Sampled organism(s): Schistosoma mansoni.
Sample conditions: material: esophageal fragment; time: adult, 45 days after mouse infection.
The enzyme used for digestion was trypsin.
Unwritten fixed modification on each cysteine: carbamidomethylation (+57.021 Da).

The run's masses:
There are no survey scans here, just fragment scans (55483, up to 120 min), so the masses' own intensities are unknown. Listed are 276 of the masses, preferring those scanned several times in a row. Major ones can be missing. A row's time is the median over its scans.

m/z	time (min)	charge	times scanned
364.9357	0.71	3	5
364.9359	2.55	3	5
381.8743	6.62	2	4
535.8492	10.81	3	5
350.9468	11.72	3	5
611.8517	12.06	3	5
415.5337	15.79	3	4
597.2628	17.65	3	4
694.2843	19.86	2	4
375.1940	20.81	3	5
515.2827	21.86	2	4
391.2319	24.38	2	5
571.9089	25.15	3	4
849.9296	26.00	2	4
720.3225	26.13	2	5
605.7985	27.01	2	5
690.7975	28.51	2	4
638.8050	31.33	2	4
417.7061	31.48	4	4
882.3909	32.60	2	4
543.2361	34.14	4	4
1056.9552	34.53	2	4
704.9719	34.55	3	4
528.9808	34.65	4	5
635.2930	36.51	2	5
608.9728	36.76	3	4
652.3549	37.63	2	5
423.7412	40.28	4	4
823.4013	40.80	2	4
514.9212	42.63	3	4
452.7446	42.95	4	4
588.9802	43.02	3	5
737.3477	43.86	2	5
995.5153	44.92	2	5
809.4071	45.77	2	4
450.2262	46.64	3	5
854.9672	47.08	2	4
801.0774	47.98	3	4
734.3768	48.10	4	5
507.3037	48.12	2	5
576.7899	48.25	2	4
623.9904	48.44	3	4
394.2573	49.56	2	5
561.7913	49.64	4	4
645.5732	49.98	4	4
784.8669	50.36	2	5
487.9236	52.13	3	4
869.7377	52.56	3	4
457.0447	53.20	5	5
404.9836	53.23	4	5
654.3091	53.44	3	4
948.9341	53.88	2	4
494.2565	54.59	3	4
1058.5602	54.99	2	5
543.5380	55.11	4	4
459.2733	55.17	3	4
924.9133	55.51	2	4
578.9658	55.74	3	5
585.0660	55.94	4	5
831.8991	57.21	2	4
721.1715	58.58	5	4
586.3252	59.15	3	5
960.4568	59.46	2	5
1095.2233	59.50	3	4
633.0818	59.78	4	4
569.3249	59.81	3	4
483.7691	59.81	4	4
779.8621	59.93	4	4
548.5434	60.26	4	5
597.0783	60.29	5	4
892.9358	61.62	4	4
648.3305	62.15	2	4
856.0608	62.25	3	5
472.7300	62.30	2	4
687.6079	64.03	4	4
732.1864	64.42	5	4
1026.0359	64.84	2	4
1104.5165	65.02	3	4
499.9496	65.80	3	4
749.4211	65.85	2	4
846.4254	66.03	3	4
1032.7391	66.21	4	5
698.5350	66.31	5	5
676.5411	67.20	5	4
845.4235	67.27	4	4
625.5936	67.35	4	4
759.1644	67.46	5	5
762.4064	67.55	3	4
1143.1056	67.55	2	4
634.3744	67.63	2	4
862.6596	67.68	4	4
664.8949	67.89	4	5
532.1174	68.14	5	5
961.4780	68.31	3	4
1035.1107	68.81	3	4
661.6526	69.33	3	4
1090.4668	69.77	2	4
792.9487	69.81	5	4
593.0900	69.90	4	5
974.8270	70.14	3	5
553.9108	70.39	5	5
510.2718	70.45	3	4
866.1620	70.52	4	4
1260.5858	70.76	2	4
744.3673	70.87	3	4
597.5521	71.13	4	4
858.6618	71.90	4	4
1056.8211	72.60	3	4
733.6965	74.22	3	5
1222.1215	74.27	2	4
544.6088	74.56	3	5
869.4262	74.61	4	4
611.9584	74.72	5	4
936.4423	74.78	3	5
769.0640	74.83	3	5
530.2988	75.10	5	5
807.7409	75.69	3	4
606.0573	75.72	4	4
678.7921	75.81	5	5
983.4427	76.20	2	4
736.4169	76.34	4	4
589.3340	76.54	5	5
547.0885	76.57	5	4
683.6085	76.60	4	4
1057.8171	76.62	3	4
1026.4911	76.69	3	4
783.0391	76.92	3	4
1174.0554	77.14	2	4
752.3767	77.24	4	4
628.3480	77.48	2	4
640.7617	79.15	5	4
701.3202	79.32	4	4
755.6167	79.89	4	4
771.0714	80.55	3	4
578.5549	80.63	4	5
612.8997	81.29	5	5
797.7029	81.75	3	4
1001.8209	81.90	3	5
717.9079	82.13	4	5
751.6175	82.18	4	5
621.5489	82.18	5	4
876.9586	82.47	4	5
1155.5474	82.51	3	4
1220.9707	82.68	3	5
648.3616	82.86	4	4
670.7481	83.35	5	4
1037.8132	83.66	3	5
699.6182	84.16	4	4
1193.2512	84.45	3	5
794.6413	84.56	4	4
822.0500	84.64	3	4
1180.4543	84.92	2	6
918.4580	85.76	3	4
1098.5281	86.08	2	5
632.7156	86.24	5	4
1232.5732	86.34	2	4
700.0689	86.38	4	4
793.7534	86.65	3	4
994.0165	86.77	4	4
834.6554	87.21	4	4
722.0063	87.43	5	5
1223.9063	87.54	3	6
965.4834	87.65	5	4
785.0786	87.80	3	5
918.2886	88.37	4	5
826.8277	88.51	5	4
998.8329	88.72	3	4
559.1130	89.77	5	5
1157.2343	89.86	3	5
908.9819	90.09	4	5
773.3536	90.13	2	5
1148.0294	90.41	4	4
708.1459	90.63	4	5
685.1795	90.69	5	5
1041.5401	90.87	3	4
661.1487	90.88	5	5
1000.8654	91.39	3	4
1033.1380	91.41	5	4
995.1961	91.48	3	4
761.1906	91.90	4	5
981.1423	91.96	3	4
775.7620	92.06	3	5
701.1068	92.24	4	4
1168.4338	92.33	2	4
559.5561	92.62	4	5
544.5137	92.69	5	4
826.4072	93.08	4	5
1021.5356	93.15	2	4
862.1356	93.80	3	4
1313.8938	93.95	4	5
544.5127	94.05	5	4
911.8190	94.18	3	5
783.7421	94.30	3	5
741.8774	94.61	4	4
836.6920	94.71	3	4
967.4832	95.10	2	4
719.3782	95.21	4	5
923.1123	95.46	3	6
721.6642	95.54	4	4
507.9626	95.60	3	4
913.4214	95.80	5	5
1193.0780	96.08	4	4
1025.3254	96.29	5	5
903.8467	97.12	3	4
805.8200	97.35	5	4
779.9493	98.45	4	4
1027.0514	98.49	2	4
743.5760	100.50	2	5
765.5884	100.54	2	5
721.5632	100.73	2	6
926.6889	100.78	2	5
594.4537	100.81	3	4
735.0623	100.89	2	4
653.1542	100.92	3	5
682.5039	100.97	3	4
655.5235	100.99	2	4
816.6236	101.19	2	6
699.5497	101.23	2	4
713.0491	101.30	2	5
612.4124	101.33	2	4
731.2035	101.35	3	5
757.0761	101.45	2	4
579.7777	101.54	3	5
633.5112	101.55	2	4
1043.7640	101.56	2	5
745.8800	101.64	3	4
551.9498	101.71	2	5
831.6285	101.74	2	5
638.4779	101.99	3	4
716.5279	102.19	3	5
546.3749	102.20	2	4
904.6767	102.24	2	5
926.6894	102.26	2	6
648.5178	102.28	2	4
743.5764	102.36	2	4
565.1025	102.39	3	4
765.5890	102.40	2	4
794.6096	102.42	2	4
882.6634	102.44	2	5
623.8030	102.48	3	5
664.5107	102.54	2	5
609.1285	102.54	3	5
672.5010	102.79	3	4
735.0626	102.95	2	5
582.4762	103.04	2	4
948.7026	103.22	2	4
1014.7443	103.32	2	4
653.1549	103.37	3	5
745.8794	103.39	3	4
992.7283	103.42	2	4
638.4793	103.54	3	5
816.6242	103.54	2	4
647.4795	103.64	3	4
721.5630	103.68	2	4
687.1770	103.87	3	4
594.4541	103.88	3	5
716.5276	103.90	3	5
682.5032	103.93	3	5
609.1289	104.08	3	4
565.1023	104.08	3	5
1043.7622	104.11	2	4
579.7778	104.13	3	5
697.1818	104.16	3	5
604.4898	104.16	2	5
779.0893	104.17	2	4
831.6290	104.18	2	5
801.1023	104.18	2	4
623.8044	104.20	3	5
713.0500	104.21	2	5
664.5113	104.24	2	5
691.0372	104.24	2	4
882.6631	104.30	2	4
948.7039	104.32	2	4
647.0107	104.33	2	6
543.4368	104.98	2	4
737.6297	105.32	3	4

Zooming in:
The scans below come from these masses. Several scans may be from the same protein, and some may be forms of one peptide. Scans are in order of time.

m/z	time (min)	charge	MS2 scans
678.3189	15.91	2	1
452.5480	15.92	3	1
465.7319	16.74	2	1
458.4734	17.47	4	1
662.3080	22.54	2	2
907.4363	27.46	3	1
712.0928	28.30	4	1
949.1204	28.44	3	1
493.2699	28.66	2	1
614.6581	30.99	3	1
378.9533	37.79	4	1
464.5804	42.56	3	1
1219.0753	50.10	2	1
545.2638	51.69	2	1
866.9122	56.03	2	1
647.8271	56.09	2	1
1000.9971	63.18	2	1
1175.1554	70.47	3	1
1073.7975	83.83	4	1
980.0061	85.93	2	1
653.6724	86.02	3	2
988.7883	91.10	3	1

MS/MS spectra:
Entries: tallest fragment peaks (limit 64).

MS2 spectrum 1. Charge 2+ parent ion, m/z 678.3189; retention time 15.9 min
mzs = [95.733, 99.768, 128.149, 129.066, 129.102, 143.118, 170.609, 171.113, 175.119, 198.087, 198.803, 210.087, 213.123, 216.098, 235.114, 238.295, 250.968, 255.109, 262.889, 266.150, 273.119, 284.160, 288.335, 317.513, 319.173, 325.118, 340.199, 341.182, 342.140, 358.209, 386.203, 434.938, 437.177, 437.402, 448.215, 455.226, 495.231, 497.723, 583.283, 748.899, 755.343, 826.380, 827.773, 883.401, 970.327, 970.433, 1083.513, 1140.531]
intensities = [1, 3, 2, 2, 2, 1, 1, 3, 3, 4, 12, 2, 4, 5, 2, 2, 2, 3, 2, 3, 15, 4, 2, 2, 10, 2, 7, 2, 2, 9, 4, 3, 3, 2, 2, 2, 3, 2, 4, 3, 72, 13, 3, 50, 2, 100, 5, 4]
Likeliest peptide: GSAGLSGAP(+15.99)GHEGSR
Confidence: moderate
From: Putative collagen alpha-1(V) chain (A0A3Q0KS63), if the peptide is right
Fragment assignments:
ion	m/z
y1	175.119
y3	319.173
y4	448.215
y7	755.343
y8	826.380
y9	883.401
y10	970.433
y11	1083.513
y12	1140.531
b3	216.098
b4	273.119
b5	386.203
b3-H2O	198.087
b4-H2O	255.109
b6-H2O	455.226
b8-H2O	583.283
a5	358.209
int(AG)	129.066
int(GL-CO)	143.118
int(GL)	171.113
int(P(+15.99)GHE)	437.177

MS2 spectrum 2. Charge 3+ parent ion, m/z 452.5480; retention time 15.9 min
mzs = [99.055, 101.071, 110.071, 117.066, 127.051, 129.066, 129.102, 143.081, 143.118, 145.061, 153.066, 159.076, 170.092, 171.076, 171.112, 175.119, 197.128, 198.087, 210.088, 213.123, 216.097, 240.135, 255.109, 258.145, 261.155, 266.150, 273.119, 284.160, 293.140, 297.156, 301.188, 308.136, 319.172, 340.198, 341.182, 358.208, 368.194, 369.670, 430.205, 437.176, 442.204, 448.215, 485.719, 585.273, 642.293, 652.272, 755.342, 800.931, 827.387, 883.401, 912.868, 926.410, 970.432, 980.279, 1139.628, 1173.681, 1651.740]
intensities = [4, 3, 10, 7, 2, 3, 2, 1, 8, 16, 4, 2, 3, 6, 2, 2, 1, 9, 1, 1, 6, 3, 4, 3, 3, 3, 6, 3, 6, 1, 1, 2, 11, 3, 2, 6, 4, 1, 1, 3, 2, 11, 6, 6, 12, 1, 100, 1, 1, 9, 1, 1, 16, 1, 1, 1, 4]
Likeliest peptide: GSAGLSGAP(+15.99)GHEGSR
Confidence: strong
From: Putative collagen alpha-1(V) chain (A0A3Q0KS63)
Fragment assignments:
ion	m/z
y1	175.119
y3	319.172
y4	448.215
y5	585.273
y5++	293.140
y6	642.293
y7	755.342
y9	883.401
y9++	442.204
y10	970.432
y10++	485.719
b2	145.061
b3	216.097
b4	273.119
y4-H2O	430.205
b2-H2O	127.051
b3-H2O	198.087
b4-H2O	255.109
b5-H2O	368.194
a2	117.066
int(AG-CO)	101.071
int(AG)	129.066
int(P(+15.99)G-CO)	143.081
int(GL-CO)	143.118
int(SA)	159.076
int(P(+15.99)G)	171.076
int(GL)	171.112
int(GLS-H2O)	240.135
int(GLS)	258.145
int(P(+15.99)GH)	308.136
int(P(+15.99)GHE)	437.176
immonium H	110.071

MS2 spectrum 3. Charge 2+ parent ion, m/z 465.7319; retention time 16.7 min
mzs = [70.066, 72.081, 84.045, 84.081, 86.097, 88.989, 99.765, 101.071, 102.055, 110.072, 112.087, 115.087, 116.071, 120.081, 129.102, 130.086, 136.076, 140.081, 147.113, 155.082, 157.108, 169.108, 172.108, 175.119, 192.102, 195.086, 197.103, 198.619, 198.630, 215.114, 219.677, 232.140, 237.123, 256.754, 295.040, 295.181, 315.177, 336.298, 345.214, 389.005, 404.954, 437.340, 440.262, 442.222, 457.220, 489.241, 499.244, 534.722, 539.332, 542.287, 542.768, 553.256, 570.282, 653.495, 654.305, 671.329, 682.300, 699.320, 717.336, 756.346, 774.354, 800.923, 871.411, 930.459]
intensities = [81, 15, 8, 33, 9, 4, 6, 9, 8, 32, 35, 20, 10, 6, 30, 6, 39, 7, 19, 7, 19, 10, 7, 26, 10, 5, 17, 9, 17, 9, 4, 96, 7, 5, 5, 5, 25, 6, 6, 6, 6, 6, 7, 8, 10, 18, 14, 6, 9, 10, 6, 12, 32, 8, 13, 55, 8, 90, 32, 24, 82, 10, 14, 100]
Likeliest peptide: RGPMGAEGR
Confidence: very strong
From: Putative collagen alpha-1(V) chain (A0A3Q0KS63)
Fragment assignments:
ion	m/z
y1	175.119
y2	232.140
y5	489.241
y7	717.336
y8	774.354
b4	442.222
b5	499.244
b6	570.282
b7	699.320
b8	756.346
y1-H2O	157.108
y2-NH3	215.114
b2-NH3	197.103
b6-NH3	553.256
b7-NH3	682.300
a6	542.287
a7	671.329
prec-NH3++	457.220
prec	930.459
int(GP)	155.082
immonium P	70.066
immonium E-H2O	84.045
immonium E	102.055
immonium R-NH3	112.087

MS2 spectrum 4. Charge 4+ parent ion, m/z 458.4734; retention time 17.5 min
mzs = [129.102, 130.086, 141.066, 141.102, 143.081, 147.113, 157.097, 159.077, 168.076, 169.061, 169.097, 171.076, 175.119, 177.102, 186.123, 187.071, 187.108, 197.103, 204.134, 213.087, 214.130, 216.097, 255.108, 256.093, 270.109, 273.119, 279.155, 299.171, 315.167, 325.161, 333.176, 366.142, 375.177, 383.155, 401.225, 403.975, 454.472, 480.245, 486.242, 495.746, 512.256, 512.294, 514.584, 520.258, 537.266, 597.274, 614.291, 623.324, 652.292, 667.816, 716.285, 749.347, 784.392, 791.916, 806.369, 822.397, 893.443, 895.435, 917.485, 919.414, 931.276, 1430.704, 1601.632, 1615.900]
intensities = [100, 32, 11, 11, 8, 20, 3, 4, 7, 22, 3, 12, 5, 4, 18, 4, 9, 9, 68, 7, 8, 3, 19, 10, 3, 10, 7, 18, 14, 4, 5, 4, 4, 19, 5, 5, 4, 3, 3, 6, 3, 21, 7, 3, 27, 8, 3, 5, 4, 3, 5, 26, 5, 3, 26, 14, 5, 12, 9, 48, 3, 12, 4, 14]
Likeliest peptide: QGSQGRP(+15.99)GKP(+15.99)GPDGFEGK
Confidence: moderate
From: Putative collagen alpha-1(V) chain (A0A3Q0KS63), if the peptide is right
Fragment assignments:
ion	m/z
y1	147.113
y2	204.134
y3	333.176
y4	480.245
y5	537.266
y6	652.292
y7	749.347
y7++	375.177
y8	806.369
y9	919.414
y14	1430.704
y15+++	520.258
b3	273.119
y1-H2O	129.102
y1-NH3	130.086
y2-H2O	186.123
y2-NH3	187.108
y3-H2O	315.167
b2-H2O	168.076
b2-NH3	169.061
b3-H2O	255.108
b3-NH3	256.093
b6-NH3	597.274
b9-NH3	895.435
int(P(+15.99)G-CO)	143.081
int(EG-CO)	159.077
int(P(+15.99)G)	171.076
int(EG)	187.071
int(PD)	213.087
int(GR)	214.130
int(SQ)	216.097
int(GPD)	270.109
int(P(+15.99)GK)	299.171
int(P(+15.99)GPD)	383.155

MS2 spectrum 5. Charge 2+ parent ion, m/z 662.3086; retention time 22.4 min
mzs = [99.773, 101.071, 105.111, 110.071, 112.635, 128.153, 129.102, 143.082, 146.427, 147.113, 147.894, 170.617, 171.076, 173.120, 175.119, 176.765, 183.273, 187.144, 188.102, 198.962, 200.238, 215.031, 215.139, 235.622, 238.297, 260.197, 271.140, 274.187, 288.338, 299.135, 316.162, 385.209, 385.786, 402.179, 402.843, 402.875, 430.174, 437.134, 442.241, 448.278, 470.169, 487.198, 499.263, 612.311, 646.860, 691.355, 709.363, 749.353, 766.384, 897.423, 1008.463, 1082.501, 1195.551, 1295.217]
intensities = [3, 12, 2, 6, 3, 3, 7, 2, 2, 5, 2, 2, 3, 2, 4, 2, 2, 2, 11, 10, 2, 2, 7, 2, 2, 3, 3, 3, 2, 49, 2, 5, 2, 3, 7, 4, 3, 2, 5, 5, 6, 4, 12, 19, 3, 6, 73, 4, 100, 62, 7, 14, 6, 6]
Likeliest peptide: GAP(+15.99)GQMGPP(+15.99)GPP(+15.99)GR
Confidence: moderate
From: Putative collagen alpha-1(V) chain (A0A3Q0KS63), if the peptide is right
Fragment assignments:
ion	m/z
y1	175.119
y4	442.241
y5	499.263
y6	612.311
y7	709.363
y8	766.384
y9	897.423
y11	1082.501
y12	1195.551
b4	299.135
y8-NH3	749.353
y10-NH3	1008.463
a2	101.071
a4	271.140
int(P(+15.99)G-CO)	143.082
int(P(+15.99)G)	171.076
int(P(+15.99)GQM)	430.174
int(P(+15.99)GQMG)	487.198

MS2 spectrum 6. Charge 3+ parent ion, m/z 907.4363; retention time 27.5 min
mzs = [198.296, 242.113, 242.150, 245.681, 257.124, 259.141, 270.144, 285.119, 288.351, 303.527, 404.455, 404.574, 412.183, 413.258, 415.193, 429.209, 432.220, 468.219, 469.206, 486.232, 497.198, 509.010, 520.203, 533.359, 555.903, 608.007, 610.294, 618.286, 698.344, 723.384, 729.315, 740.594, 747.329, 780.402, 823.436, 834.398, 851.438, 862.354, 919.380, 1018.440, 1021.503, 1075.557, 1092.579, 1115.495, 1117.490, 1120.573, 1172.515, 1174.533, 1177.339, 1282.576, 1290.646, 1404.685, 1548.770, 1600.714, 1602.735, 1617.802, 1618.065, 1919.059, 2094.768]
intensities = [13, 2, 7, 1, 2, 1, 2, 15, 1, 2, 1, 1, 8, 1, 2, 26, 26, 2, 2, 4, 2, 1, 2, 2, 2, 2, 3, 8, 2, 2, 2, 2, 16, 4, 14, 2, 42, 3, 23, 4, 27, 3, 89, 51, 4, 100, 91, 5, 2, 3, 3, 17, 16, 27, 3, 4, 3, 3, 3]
Likeliest peptide: RGPP(+15.99)GEIGAP(+15.99)GVP(+15.99)GNKGP(+15.99)VGDEGEP(+15.99)GSR
Confidence: moderate
From: Putative collagen alpha-1(V) chain (A0A3Q0KS63), if the peptide is right
Fragment assignments:
ion	m/z
y4	432.220
y6	618.286
y7	747.329
y8	862.354
y9	919.380
y10	1018.440
y16	1600.714
y27++	1282.576
b6	610.294
b7	723.384
b8	780.402
b9	851.438
b11	1021.503
b12	1120.573
b14	1290.646
b15	1404.685
y4-NH3	415.193
y7-H2O	729.315
b9-NH3	834.398
a12	1092.579
int(GAP(+15.99))	242.113
int(IGA)	242.150
int(P(+15.99)GV)	270.144
int(P(+15.99)GN)	285.119

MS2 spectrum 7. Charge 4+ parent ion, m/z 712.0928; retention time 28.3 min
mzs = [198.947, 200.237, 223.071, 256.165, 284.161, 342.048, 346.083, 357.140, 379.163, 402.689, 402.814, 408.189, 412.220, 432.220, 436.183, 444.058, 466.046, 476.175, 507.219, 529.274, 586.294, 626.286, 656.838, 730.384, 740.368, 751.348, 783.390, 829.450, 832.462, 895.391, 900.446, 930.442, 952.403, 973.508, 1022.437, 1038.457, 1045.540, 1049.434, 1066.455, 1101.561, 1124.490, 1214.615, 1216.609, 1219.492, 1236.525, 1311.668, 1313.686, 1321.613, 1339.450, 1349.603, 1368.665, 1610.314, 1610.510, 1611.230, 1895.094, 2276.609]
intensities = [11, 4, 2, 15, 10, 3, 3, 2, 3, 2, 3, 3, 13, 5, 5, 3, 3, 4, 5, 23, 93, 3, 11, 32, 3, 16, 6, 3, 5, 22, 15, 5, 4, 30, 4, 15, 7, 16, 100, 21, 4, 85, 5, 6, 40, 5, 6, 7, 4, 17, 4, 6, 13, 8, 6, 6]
Likeliest peptide: GEEGPRGPDGNP(+15.99)GIQGPP(+15.99)GASGVKGP(+15.99)P(+15.99)GSR
Confidence: weak
From: Putative collagen alpha-1(V) chain (A0A3Q0KS63), if the peptide is right
Fragment assignments:
ion	m/z
y4	432.220
y7	730.384
y8	829.450
y10	973.508
y12	1101.561
y13	1214.615
y14	1311.668
b6	626.286
b9	895.391
b10	952.403
b11	1066.455
b13	1236.525
b14	1349.603
y16-NH3++	740.368
b11-NH3	1049.434
b13-NH3	1219.492
a11	1038.457
a14	1321.613
int(P(+15.99)GI)	284.161
int(P(+15.99)GIQ)	412.220

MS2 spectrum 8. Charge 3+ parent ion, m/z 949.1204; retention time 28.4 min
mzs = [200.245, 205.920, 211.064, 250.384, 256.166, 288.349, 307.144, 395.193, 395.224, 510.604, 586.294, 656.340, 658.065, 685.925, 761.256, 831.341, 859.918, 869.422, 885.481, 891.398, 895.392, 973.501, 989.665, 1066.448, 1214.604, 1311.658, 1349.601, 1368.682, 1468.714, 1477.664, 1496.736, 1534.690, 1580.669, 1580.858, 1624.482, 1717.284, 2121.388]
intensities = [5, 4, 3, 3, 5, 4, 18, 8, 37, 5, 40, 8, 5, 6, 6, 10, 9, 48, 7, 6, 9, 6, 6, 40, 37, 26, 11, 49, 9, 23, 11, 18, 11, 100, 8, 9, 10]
Likeliest peptide: GEEGPRGPDGNP(+15.99)GIQGPP(+15.99)GASGVKGP(+15.99)P(+15.99)GSR
Confidence: very weak
Close rivals: GEEGPRGPDGNP(+15.99)GIQGP(+15.99)P(+15.99)GASGVKGPP(+15.99)GSR (very weak)
Same sequence; the site is what is uncertain.
From: Putative collagen alpha-1(V) chain (A0A3Q0KS63), if the peptide is right
Fragment assignments (best match):
ion	m/z
y10	973.501
y13	1214.604
y14	1311.658
y15	1368.682
y16	1496.736
b9	895.392
b11	1066.448
b14	1349.601
b15	1477.664
b16	1534.690

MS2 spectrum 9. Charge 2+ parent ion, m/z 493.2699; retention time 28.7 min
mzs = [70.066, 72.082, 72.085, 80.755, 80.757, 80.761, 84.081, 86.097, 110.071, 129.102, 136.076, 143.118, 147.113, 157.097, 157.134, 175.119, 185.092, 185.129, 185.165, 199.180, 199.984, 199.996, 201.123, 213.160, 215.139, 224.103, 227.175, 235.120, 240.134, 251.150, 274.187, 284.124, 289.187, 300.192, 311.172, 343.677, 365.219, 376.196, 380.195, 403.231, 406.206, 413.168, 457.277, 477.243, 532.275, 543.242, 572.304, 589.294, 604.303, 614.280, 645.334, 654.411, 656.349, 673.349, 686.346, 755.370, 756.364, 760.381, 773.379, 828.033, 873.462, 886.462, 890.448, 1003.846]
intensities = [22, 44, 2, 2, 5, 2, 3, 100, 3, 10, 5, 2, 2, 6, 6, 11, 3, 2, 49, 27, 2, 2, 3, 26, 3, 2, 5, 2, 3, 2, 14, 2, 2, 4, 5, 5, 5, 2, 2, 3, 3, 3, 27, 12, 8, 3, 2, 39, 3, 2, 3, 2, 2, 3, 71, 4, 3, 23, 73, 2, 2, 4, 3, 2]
Likeliest peptide: VLSPGEEVR
Confidence: very strong
From: Putative collagen alpha-1(V) chain (A0A3Q0KS63)
Fragment assignments:
ion	m/z
y1	175.119
y2	274.187
y3	403.231
y4	532.275
y5	589.294
y6	686.346
y6++	343.677
y7	773.379
y8	886.462
b2	213.160
b3	300.192
y7-H2O	755.370
a2	185.165
int(SP-CO)	157.097
int(SP)	185.092
int(LS)	201.123
int(PGE)	284.124
int(PGEE)	413.168
immonium P	70.066
immonium V	72.082
immonium L/I	86.097

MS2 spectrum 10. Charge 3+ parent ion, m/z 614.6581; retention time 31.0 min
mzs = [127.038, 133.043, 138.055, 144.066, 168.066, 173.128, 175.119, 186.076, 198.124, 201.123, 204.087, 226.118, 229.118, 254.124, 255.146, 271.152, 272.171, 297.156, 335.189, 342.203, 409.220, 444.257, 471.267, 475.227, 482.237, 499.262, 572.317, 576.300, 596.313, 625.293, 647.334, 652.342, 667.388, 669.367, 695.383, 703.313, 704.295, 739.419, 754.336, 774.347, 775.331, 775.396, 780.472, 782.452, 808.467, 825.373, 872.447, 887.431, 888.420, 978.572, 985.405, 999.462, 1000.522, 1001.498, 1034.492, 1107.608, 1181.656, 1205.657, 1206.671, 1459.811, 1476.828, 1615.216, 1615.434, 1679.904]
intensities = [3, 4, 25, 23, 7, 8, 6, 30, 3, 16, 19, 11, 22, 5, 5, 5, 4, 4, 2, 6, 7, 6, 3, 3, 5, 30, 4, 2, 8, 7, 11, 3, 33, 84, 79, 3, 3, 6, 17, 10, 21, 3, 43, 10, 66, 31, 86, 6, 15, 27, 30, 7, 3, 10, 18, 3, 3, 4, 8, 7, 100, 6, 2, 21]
Likeliest peptide: NRVEPVLPQAT(+365.13)PR
Confidence: strong
From: Putative collagen alpha-1(V) chain (A0A3Q0KS63)
Fragment assignments:
ion	m/z
y1	175.119
y2	272.171
y4	444.257
y5	572.317
y6	669.367
y6++	335.189
y7	782.452
y9	978.572
y10	1107.608
b2	271.152
b4	499.262
b5	596.313
b6	695.383
b7	808.467
b11	1205.657
y2-NH3	255.146
y6-NH3	652.342
b2-NH3	254.124
b4-NH3	482.237
a4	471.267
a6	667.388
a7	780.472
oxonium HexNAc fragment	138.055
oxonium HexNAc fragment	144.066
oxonium HexNAc-2H2O	168.066
oxonium HexNAc-H2O	186.076
oxonium HexNAc	204.087
Y0	1476.828
Y1	1679.904
int(PQ-CO)	198.124
int(VE-CO)	201.123
int(PQ)	226.118
int(VE)	229.118
int(PQA)	297.156

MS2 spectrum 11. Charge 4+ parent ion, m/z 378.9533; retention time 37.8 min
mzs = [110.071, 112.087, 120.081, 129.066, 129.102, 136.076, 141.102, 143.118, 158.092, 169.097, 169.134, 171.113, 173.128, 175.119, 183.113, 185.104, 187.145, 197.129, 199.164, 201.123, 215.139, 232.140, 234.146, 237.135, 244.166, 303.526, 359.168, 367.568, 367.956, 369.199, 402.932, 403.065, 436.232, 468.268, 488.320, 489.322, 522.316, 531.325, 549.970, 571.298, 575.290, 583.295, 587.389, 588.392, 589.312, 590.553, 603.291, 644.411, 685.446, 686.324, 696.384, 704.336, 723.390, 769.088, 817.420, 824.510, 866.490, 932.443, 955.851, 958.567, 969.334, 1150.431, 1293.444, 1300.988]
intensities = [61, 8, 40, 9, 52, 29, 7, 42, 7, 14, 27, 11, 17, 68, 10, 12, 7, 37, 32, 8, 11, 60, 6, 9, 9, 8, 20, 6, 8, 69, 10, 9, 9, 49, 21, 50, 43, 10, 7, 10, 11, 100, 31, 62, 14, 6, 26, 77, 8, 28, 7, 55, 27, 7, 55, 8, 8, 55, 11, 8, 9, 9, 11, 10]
Likeliest peptide: LDSRPFTIDVHGR
Confidence: very strong
From: Putative zyxin/trip6 (G4VQS1)
Fragment assignments:
ion	m/z
y1	175.119
y2	232.140
y3	369.199
y3++	185.104
y4	468.268
y5	583.295
y6	696.384
b7	817.420
y1-NH3	158.092
a2	201.123
int(DSR)	359.168
immonium H	110.071
immonium R-NH3	112.087
immonium F	120.081

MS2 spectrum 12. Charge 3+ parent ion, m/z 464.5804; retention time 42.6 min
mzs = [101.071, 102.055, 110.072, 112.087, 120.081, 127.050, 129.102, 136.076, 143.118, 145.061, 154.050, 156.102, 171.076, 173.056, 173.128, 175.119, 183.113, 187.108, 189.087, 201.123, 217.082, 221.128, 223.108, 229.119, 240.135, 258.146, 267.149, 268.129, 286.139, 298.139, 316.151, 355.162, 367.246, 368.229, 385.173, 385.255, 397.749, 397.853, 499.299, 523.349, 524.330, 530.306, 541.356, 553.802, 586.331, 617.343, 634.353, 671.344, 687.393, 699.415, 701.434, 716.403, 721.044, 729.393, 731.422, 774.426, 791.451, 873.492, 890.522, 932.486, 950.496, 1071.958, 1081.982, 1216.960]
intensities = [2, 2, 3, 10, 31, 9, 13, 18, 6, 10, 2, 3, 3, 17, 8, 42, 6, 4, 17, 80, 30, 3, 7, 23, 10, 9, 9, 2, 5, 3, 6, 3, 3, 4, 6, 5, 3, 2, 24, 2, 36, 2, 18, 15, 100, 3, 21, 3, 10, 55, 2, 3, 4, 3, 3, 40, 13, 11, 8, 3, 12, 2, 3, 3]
Likeliest peptide: DGLSEVSYPLRR
Confidence: very strong
From: Proteasome subunit beta (G4VAQ6)
Fragment assignments:
ion	m/z
y1	175.119
y4	541.356
y6	791.451
y7	890.522
y9++	553.802
b2	173.056
b3	286.139
y4-H2O	523.349
y4-NH3	524.330
y5-NH3	687.393
y6-NH3	774.426
y7-NH3	873.492
b3-H2O	268.129
b4-H2O	355.162
a2	145.061
a3	258.146
int(SEV-H2O)	298.139
int(SEV)	316.151
int(PLR)	367.246
int(YPLR)	530.306
immonium E	102.055
immonium R-NH3	112.087
immonium Y	136.076
Apparently also in the isolation window: DIISGGPIR (2+), giving b2 229.119, y3 385.255, y5 499.299, y6 586.331, y7 699.415

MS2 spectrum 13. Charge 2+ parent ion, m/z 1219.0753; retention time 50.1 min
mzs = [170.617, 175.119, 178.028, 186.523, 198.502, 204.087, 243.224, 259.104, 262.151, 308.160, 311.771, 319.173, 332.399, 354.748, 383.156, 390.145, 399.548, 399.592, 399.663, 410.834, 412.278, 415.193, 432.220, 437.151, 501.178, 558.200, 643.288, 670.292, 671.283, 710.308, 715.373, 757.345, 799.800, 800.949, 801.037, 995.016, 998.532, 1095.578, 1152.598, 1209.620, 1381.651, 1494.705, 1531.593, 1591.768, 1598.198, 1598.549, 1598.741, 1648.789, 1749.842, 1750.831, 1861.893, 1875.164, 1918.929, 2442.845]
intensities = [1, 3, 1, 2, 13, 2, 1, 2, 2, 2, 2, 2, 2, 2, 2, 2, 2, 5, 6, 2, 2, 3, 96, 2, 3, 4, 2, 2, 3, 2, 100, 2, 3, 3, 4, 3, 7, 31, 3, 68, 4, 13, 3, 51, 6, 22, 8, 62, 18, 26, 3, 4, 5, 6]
Likeliest peptide: GASGNMGLTGPP(+15.99)GDGGPP(+15.99)GLP(+15.99)GIP(+15.99)GSR
Confidence: moderate
From: Putative collagen alpha-1(V) chain (A0A3Q0KS63), if the peptide is right
Fragment assignments:
ion	m/z
y1	175.119
y2	262.151
y3	319.173
y4	432.220
y7	715.373
y10	998.532
y11	1095.578
y12	1152.598
y13	1209.620
y16	1494.705
y17	1591.768
y18	1648.789
y19	1749.842
y4-NH3	415.193
b6-NH3	501.178
b7-NH3	558.200
b8-H2O	670.292
b8-NH3	671.283
int(SGN)	259.104
int(PP(+15.99)GD)	383.156
int(SGNM)	390.145
y19 isotope	1750.831

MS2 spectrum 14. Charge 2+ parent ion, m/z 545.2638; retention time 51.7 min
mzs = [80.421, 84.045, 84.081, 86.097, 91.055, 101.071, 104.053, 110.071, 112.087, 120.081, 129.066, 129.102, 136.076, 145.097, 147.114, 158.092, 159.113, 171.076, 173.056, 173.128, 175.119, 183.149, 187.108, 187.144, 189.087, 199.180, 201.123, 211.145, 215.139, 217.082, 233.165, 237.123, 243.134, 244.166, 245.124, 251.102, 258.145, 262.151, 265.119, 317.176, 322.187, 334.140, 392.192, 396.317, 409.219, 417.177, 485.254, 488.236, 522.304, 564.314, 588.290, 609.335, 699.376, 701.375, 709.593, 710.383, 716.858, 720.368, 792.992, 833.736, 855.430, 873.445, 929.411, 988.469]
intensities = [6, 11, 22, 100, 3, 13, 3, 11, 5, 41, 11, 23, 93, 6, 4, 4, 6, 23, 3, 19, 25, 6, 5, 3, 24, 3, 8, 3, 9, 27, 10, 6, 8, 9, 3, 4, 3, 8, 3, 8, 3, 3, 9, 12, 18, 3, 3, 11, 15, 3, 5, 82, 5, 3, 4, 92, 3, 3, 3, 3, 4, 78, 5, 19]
Likeliest peptide: TDYTSLFSR
Confidence: very strong
From: Putative collagen alpha-1(V) chain (A0A3Q0KS63)
Fragment assignments:
ion	m/z
y1	175.119
y2	262.151
y3	409.219
y4	522.304
y5	609.335
y6	710.383
y7	873.445
y8	988.469
b2	217.082
y1-NH3	158.092
y2-NH3	245.124
y3-NH3	392.192
y7-H2O	855.430
a2	189.087
int(SL-CO)	173.128
int(SL)	201.123
int(YT-CO)	237.123
int(YT)	265.119
immonium L/I	86.097
immonium R-NH3	112.087
immonium F	120.081
immonium Y	136.076

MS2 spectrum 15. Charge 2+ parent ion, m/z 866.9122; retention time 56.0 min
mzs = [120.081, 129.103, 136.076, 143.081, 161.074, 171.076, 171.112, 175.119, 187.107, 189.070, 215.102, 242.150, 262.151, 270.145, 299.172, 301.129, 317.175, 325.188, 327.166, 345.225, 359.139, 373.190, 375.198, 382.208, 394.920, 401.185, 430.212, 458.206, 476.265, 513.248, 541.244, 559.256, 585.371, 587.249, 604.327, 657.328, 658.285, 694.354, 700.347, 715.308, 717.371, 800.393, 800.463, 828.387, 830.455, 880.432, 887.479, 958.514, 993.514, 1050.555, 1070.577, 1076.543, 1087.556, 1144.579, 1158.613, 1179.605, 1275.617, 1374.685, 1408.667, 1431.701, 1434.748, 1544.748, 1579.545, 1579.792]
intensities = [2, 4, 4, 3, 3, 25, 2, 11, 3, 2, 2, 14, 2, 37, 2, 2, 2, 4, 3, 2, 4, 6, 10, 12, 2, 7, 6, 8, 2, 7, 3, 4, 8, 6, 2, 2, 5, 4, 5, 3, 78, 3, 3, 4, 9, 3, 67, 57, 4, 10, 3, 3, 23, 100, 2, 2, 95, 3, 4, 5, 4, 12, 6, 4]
Likeliest peptide: GM(+15.99)PGVMGEAGLPGAM(+15.99)GLR
Confidence: weak
Close rivals: GMP(+15.99)GVMGEAGLPGAM(+15.99)GLR (very weak); GM(+15.99)PGVMGEAGLP(+15.99)GAMGLR (very weak); GMP(+15.99)GVMGEAGLP(+15.99)GAMGLR (very weak)
Same sequence; the site is what is uncertain.
From: Putative collagen alpha-1(V) chain (A0A3Q0KS63)
Fragment assignments (best match):
ion	m/z
y1	175.119
y3	345.225
y7	717.371
y8	830.455
y9	887.479
y10	958.514
y11	1087.556
y12	1144.579
y13	1275.617
y14	1374.685
y15	1431.701
b4	359.139
b5	458.206
y7-NH3	700.347
a5	430.212
int(MG-CO)	161.074
int(GL)	171.112
int(MG)	189.070
int(AGL)	242.150
int(GLPG)	325.188
int(M(+15.99)PGV)	401.185

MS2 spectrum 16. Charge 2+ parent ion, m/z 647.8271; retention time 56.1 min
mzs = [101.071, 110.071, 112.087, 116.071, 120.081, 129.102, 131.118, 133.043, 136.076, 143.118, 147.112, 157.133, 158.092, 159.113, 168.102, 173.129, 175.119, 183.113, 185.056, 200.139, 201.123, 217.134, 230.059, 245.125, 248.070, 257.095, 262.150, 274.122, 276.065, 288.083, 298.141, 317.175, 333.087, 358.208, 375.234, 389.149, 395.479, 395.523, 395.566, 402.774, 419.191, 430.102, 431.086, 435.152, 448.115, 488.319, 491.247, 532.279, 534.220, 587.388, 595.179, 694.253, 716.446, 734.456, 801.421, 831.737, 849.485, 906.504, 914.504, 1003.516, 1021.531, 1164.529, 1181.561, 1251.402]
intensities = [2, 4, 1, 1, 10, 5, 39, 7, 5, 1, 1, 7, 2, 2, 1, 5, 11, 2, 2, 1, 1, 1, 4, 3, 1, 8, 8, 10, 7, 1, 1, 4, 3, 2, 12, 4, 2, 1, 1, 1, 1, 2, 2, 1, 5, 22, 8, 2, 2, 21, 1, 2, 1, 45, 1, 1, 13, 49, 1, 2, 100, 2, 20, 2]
Likeliest peptide: LCDGDFVILSR
Confidence: very strong
From: Proteasome subunit beta (G4VAQ6)
Fragment assignments:
ion	m/z
y1	175.119
y2	262.150
y3	375.234
y4	488.319
y5	587.388
y6	734.456
y7	849.485
y8	906.504
y9	1021.531
y10	1181.561
b2	274.122
b3	389.149
y1-NH3	158.092
y2-NH3	245.125
y3-NH3	358.208
y6-H2O	716.446
y9-H2O	1003.516
y10-NH3	1164.529
int(LS-CO)	173.129
int(LS-H2O)	183.113
int(LS)	201.123
int(CD-CO)	248.070
int(CD)	276.065
int(DGD)	288.083
int(CDG)	333.087
int(GDFV)	419.191
int(DGDF)	435.152
int(CDGD)	448.115
immonium R-NH3	112.087
immonium F	120.081
immonium C(cam)	133.043

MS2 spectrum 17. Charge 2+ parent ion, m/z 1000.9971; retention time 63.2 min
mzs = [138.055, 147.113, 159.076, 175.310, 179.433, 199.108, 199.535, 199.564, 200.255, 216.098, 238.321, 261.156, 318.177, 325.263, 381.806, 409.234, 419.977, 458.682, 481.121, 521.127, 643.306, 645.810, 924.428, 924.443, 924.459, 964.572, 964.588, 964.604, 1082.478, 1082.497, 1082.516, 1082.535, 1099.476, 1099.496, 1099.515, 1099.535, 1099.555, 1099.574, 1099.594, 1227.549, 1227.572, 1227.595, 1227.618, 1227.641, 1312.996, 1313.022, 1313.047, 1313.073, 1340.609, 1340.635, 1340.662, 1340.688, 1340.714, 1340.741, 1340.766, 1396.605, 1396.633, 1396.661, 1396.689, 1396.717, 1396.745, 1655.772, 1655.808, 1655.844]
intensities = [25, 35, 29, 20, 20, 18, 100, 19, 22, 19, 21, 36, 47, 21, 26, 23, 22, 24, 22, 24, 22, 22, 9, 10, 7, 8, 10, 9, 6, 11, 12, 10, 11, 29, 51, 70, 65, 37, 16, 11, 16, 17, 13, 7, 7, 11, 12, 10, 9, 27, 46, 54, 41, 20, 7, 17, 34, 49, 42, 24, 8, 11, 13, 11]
Likeliest peptide: ASGSSSAILQPFLDSTVGNK + a sodium ion in place of a proton (+21.982 Da) (site open)
Confidence: weak
From: Proteasome subunit beta (G4VAQ6), if the peptide is right
Fragment assignments:
ion	m/z
y1	147.113
y2	261.156
y3	318.177
y10	1099.535
y11	1227.595
y12	1340.688
b2	159.076
b3	216.098
b14	1396.661
y10-NH3	1082.516
b8-H2O	643.306

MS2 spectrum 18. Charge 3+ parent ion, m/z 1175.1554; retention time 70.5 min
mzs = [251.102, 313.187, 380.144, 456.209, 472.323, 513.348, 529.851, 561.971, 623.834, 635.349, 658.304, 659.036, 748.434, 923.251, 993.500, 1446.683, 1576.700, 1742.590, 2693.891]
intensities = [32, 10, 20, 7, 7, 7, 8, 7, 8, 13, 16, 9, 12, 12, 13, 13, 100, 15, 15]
Likeliest peptide: SYEWSDEDYDPSKETDPNDEEEDIFEALR
Confidence: weak
From: Putative collagen alpha-1(V) chain (A0A3Q0KS63), if the peptide is right
Fragment assignments:
ion	m/z
y5	635.349
y6	748.434
y13	1576.700
b2	251.102
b3	380.144
int(PSK)	313.187
int(PSKETD)	658.304

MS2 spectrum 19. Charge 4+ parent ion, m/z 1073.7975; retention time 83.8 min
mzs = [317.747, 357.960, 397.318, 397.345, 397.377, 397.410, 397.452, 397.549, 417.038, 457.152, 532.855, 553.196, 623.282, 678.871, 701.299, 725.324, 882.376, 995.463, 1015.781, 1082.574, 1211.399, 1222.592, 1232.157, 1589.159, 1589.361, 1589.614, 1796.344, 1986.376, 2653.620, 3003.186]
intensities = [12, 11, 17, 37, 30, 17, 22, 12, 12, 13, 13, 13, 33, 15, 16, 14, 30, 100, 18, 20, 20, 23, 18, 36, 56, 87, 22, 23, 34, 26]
Likeliest peptide: TSSVLTAGNRPINRPAPPLSDPEAEVDALTNLLMQSMETR
Confidence: weak
From: Putative zyxin/trip6 (G4VQS1), if the peptide is right
Fragment assignments:
ion	m/z
y5	623.282
y7	882.376
y8	995.463
y10	1222.592

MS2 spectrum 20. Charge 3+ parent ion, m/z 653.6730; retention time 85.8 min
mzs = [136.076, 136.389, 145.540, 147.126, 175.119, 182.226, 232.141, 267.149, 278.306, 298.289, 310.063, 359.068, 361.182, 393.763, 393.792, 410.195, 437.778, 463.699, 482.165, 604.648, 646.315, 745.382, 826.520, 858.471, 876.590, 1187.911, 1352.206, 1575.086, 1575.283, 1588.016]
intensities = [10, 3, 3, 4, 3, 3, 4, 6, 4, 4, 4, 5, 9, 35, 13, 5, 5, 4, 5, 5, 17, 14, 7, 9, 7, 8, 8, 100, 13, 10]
Likeliest peptide: FFPFYVSNVLVGLDEGR
Confidence: strong
From: Proteasome subunit beta (G4VAQ6)
Fragment assignments:
ion	m/z
y1	175.119
y2	232.141
y3	361.182
y6	646.315
y7	745.382
y8	858.471
y16+++	604.648
a2	267.149
immonium Y	136.076

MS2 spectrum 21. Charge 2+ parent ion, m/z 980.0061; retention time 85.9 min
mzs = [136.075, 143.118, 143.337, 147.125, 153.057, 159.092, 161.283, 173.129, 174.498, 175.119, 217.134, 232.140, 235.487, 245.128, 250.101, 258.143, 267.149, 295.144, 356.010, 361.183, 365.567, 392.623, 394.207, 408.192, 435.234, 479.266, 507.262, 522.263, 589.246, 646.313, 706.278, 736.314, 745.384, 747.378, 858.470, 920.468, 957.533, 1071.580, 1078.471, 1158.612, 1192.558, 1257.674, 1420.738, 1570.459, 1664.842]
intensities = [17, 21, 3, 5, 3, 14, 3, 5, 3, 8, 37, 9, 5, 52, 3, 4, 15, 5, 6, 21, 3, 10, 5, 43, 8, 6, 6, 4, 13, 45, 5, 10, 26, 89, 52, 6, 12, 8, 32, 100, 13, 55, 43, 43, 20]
Same neutral mass as scan 20, in a different charge state and at about the same time. The peaks in common include that scan's y1, y2, y3, y6, y7 and y8.
Likeliest peptide: FFPFYVSNVLVGLDEGR
Confidence: very strong
From: Proteasome subunit beta (G4VAQ6)
Fragment assignments:
ion	m/z
y1	175.119
y2	232.140
y3	361.183
y6	646.313
y7	745.384
y8	858.470
y9	957.533
y9++	479.266
y10	1071.580
y11	1158.612
y12	1257.674
y13	1420.738
y15	1664.842
b2	295.144
a2	267.149
int(FP-CO)	217.134
int(FP)	245.128
int(PFY)	408.192
int(PFYV)	507.262
immonium Y	136.075

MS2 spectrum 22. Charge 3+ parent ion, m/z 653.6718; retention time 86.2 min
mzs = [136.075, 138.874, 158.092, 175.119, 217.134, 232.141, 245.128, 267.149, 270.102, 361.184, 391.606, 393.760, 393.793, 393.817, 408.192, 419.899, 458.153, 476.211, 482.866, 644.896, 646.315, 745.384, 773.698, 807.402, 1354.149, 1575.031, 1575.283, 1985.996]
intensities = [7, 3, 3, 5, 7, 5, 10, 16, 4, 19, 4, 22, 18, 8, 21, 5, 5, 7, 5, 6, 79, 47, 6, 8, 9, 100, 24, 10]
The same precursor as scan 20 and at about the same time. Recurring here: that scan's y1, y2, y3, y6 and y7.
Likeliest peptide: FFPFYVSNVLVGLDEGR
Confidence: strong
From: Proteasome subunit beta (G4VAQ6)
Fragment assignments:
ion	m/z
y1	175.119
y2	232.141
y3	361.184
y4	476.211
y6	646.315
y7	745.384
y1-NH3	158.092
a2	267.149
int(FP-CO)	217.134
int(FP)	245.128
int(PFY)	408.192
immonium Y	136.075

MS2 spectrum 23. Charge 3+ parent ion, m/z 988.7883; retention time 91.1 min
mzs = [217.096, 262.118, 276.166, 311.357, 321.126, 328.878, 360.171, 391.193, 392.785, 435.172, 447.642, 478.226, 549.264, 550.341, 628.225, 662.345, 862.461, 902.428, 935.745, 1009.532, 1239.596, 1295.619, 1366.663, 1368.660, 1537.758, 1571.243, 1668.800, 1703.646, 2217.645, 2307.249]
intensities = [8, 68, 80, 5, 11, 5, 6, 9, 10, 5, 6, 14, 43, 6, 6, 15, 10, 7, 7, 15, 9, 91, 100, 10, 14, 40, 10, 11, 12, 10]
Likeliest peptide: (+42.01)-MFNPYSSNGGTVMGIAGNDFSLIASDTR
Confidence: strong
From: Proteasome subunit beta (G4VAQ6)
Fragment assignments:
ion	m/z
y2	276.166
y3	391.193
y4	478.226
y5	549.264
y6	662.345
y8	862.461
y9	1009.532
y12	1295.619
y13	1366.663
b2	321.126
b3	435.172
int(FN)	262.118

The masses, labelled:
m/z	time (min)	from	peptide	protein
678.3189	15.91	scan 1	GSAGLSGAP(+15.99)GHEGSR (uncertain)	Putative collagen alpha-1(V) chain (A0A3Q0KS63), if the peptide is right
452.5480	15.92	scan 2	GSAGLSGAP(+15.99)GHEGSR	Putative collagen alpha-1(V) chain (A0A3Q0KS63)
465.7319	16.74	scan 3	RGPMGAEGR	Putative collagen alpha-1(V) chain (A0A3Q0KS63)
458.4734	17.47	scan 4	QGSQGRP(+15.99)GKP(+15.99)GPDGFEGK (uncertain)	Putative collagen alpha-1(V) chain (A0A3Q0KS63), if the peptide is right
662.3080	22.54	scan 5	GAP(+15.99)GQMGPP(+15.99)GPP(+15.99)GR (uncertain)	Putative collagen alpha-1(V) chain (A0A3Q0KS63), if the peptide is right
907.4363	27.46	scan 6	RGPP(+15.99)GEIGAP(+15.99)GVP(+15.99)GNKGP(+15.99)VGDEGEP(+15.99)GSR (uncertain)	Putative collagen alpha-1(V) chain (A0A3Q0KS63), if the peptide is right
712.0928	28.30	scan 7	GEEGPRGPDGNP(+15.99)GIQGPP(+15.99)GASGVKGP(+15.99)P(+15.99)GSR (only a guess)	Putative collagen alpha-1(V) chain (A0A3Q0KS63), if the peptide is right
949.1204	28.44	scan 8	GEEGPRGPDGNP(+15.99)GIQGPP(+15.99)GASGVKGP(+15.99)P(+15.99)GSR (only a guess)	Putative collagen alpha-1(V) chain (A0A3Q0KS63), if the peptide is right
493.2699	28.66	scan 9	VLSPGEEVR	Putative collagen alpha-1(V) chain (A0A3Q0KS63)
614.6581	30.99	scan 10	NRVEPVLPQAT(+365.13)PR	Putative collagen alpha-1(V) chain (A0A3Q0KS63)
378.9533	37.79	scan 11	LDSRPFTIDVHGR	Putative zyxin/trip6 (G4VQS1)
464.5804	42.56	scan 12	DGLSEVSYPLRR	Proteasome subunit beta (G4VAQ6)
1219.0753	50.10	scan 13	GASGNMGLTGPP(+15.99)GDGGPP(+15.99)GLP(+15.99)GIP(+15.99)GSR (uncertain)	Putative collagen alpha-1(V) chain (A0A3Q0KS63), if the peptide is right
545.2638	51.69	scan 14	TDYTSLFSR	Putative collagen alpha-1(V) chain (A0A3Q0KS63)
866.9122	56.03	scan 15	GM(+15.99)PGVMGEAGLPGAM(+15.99)GLR (site uncertain)	Putative collagen alpha-1(V) chain (A0A3Q0KS63)
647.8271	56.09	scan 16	LCDGDFVILSR	Proteasome subunit beta (G4VAQ6)
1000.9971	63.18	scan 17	ASGSSSAILQPFLDSTVGNK + a sodium ion in place of a proton (+21.982 Da) (site open) (only a guess)	Proteasome subunit beta (G4VAQ6), if the peptide is right
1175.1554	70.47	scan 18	SYEWSDEDYDPSKETDPNDEEEDIFEALR (uncertain)	Putative collagen alpha-1(V) chain (A0A3Q0KS63), if the peptide is right
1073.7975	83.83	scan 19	TSSVLTAGNRPINRPAPPLSDPEAEVDALTNLLMQSMETR (uncertain)	Putative zyxin/trip6 (G4VQS1), if the peptide is right
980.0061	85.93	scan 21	FFPFYVSNVLVGLDEGR	Proteasome subunit beta (G4VAQ6)
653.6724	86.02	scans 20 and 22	FFPFYVSNVLVGLDEGR	Proteasome subunit beta (G4VAQ6)
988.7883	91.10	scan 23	(+42.01)-MFNPYSSNGGTVMGIAGNDFSLIASDTR	Proteasome subunit beta (G4VAQ6)

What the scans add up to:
- Scans 2, 3, 9, 10, 14 and 15: 6 peptides of Putative collagen alpha-1(V) chain (A0A3Q0KS63). These scans cover residues 6-14, 65-77, 247-264, 472-486, 636-644 and 1199-1207 of its 1540 residues. Scans 1, 4, 5, 6, 7, 8, 13 and 18 may belong here too.
- Scans 12, 16, 20, 21, 22 and 23: 4 peptides of Proteasome subunit beta (G4VAQ6). These scans cover residues 1-39, 102-118 and 200-211 of its 212 residues. Scan 17 may belong here too.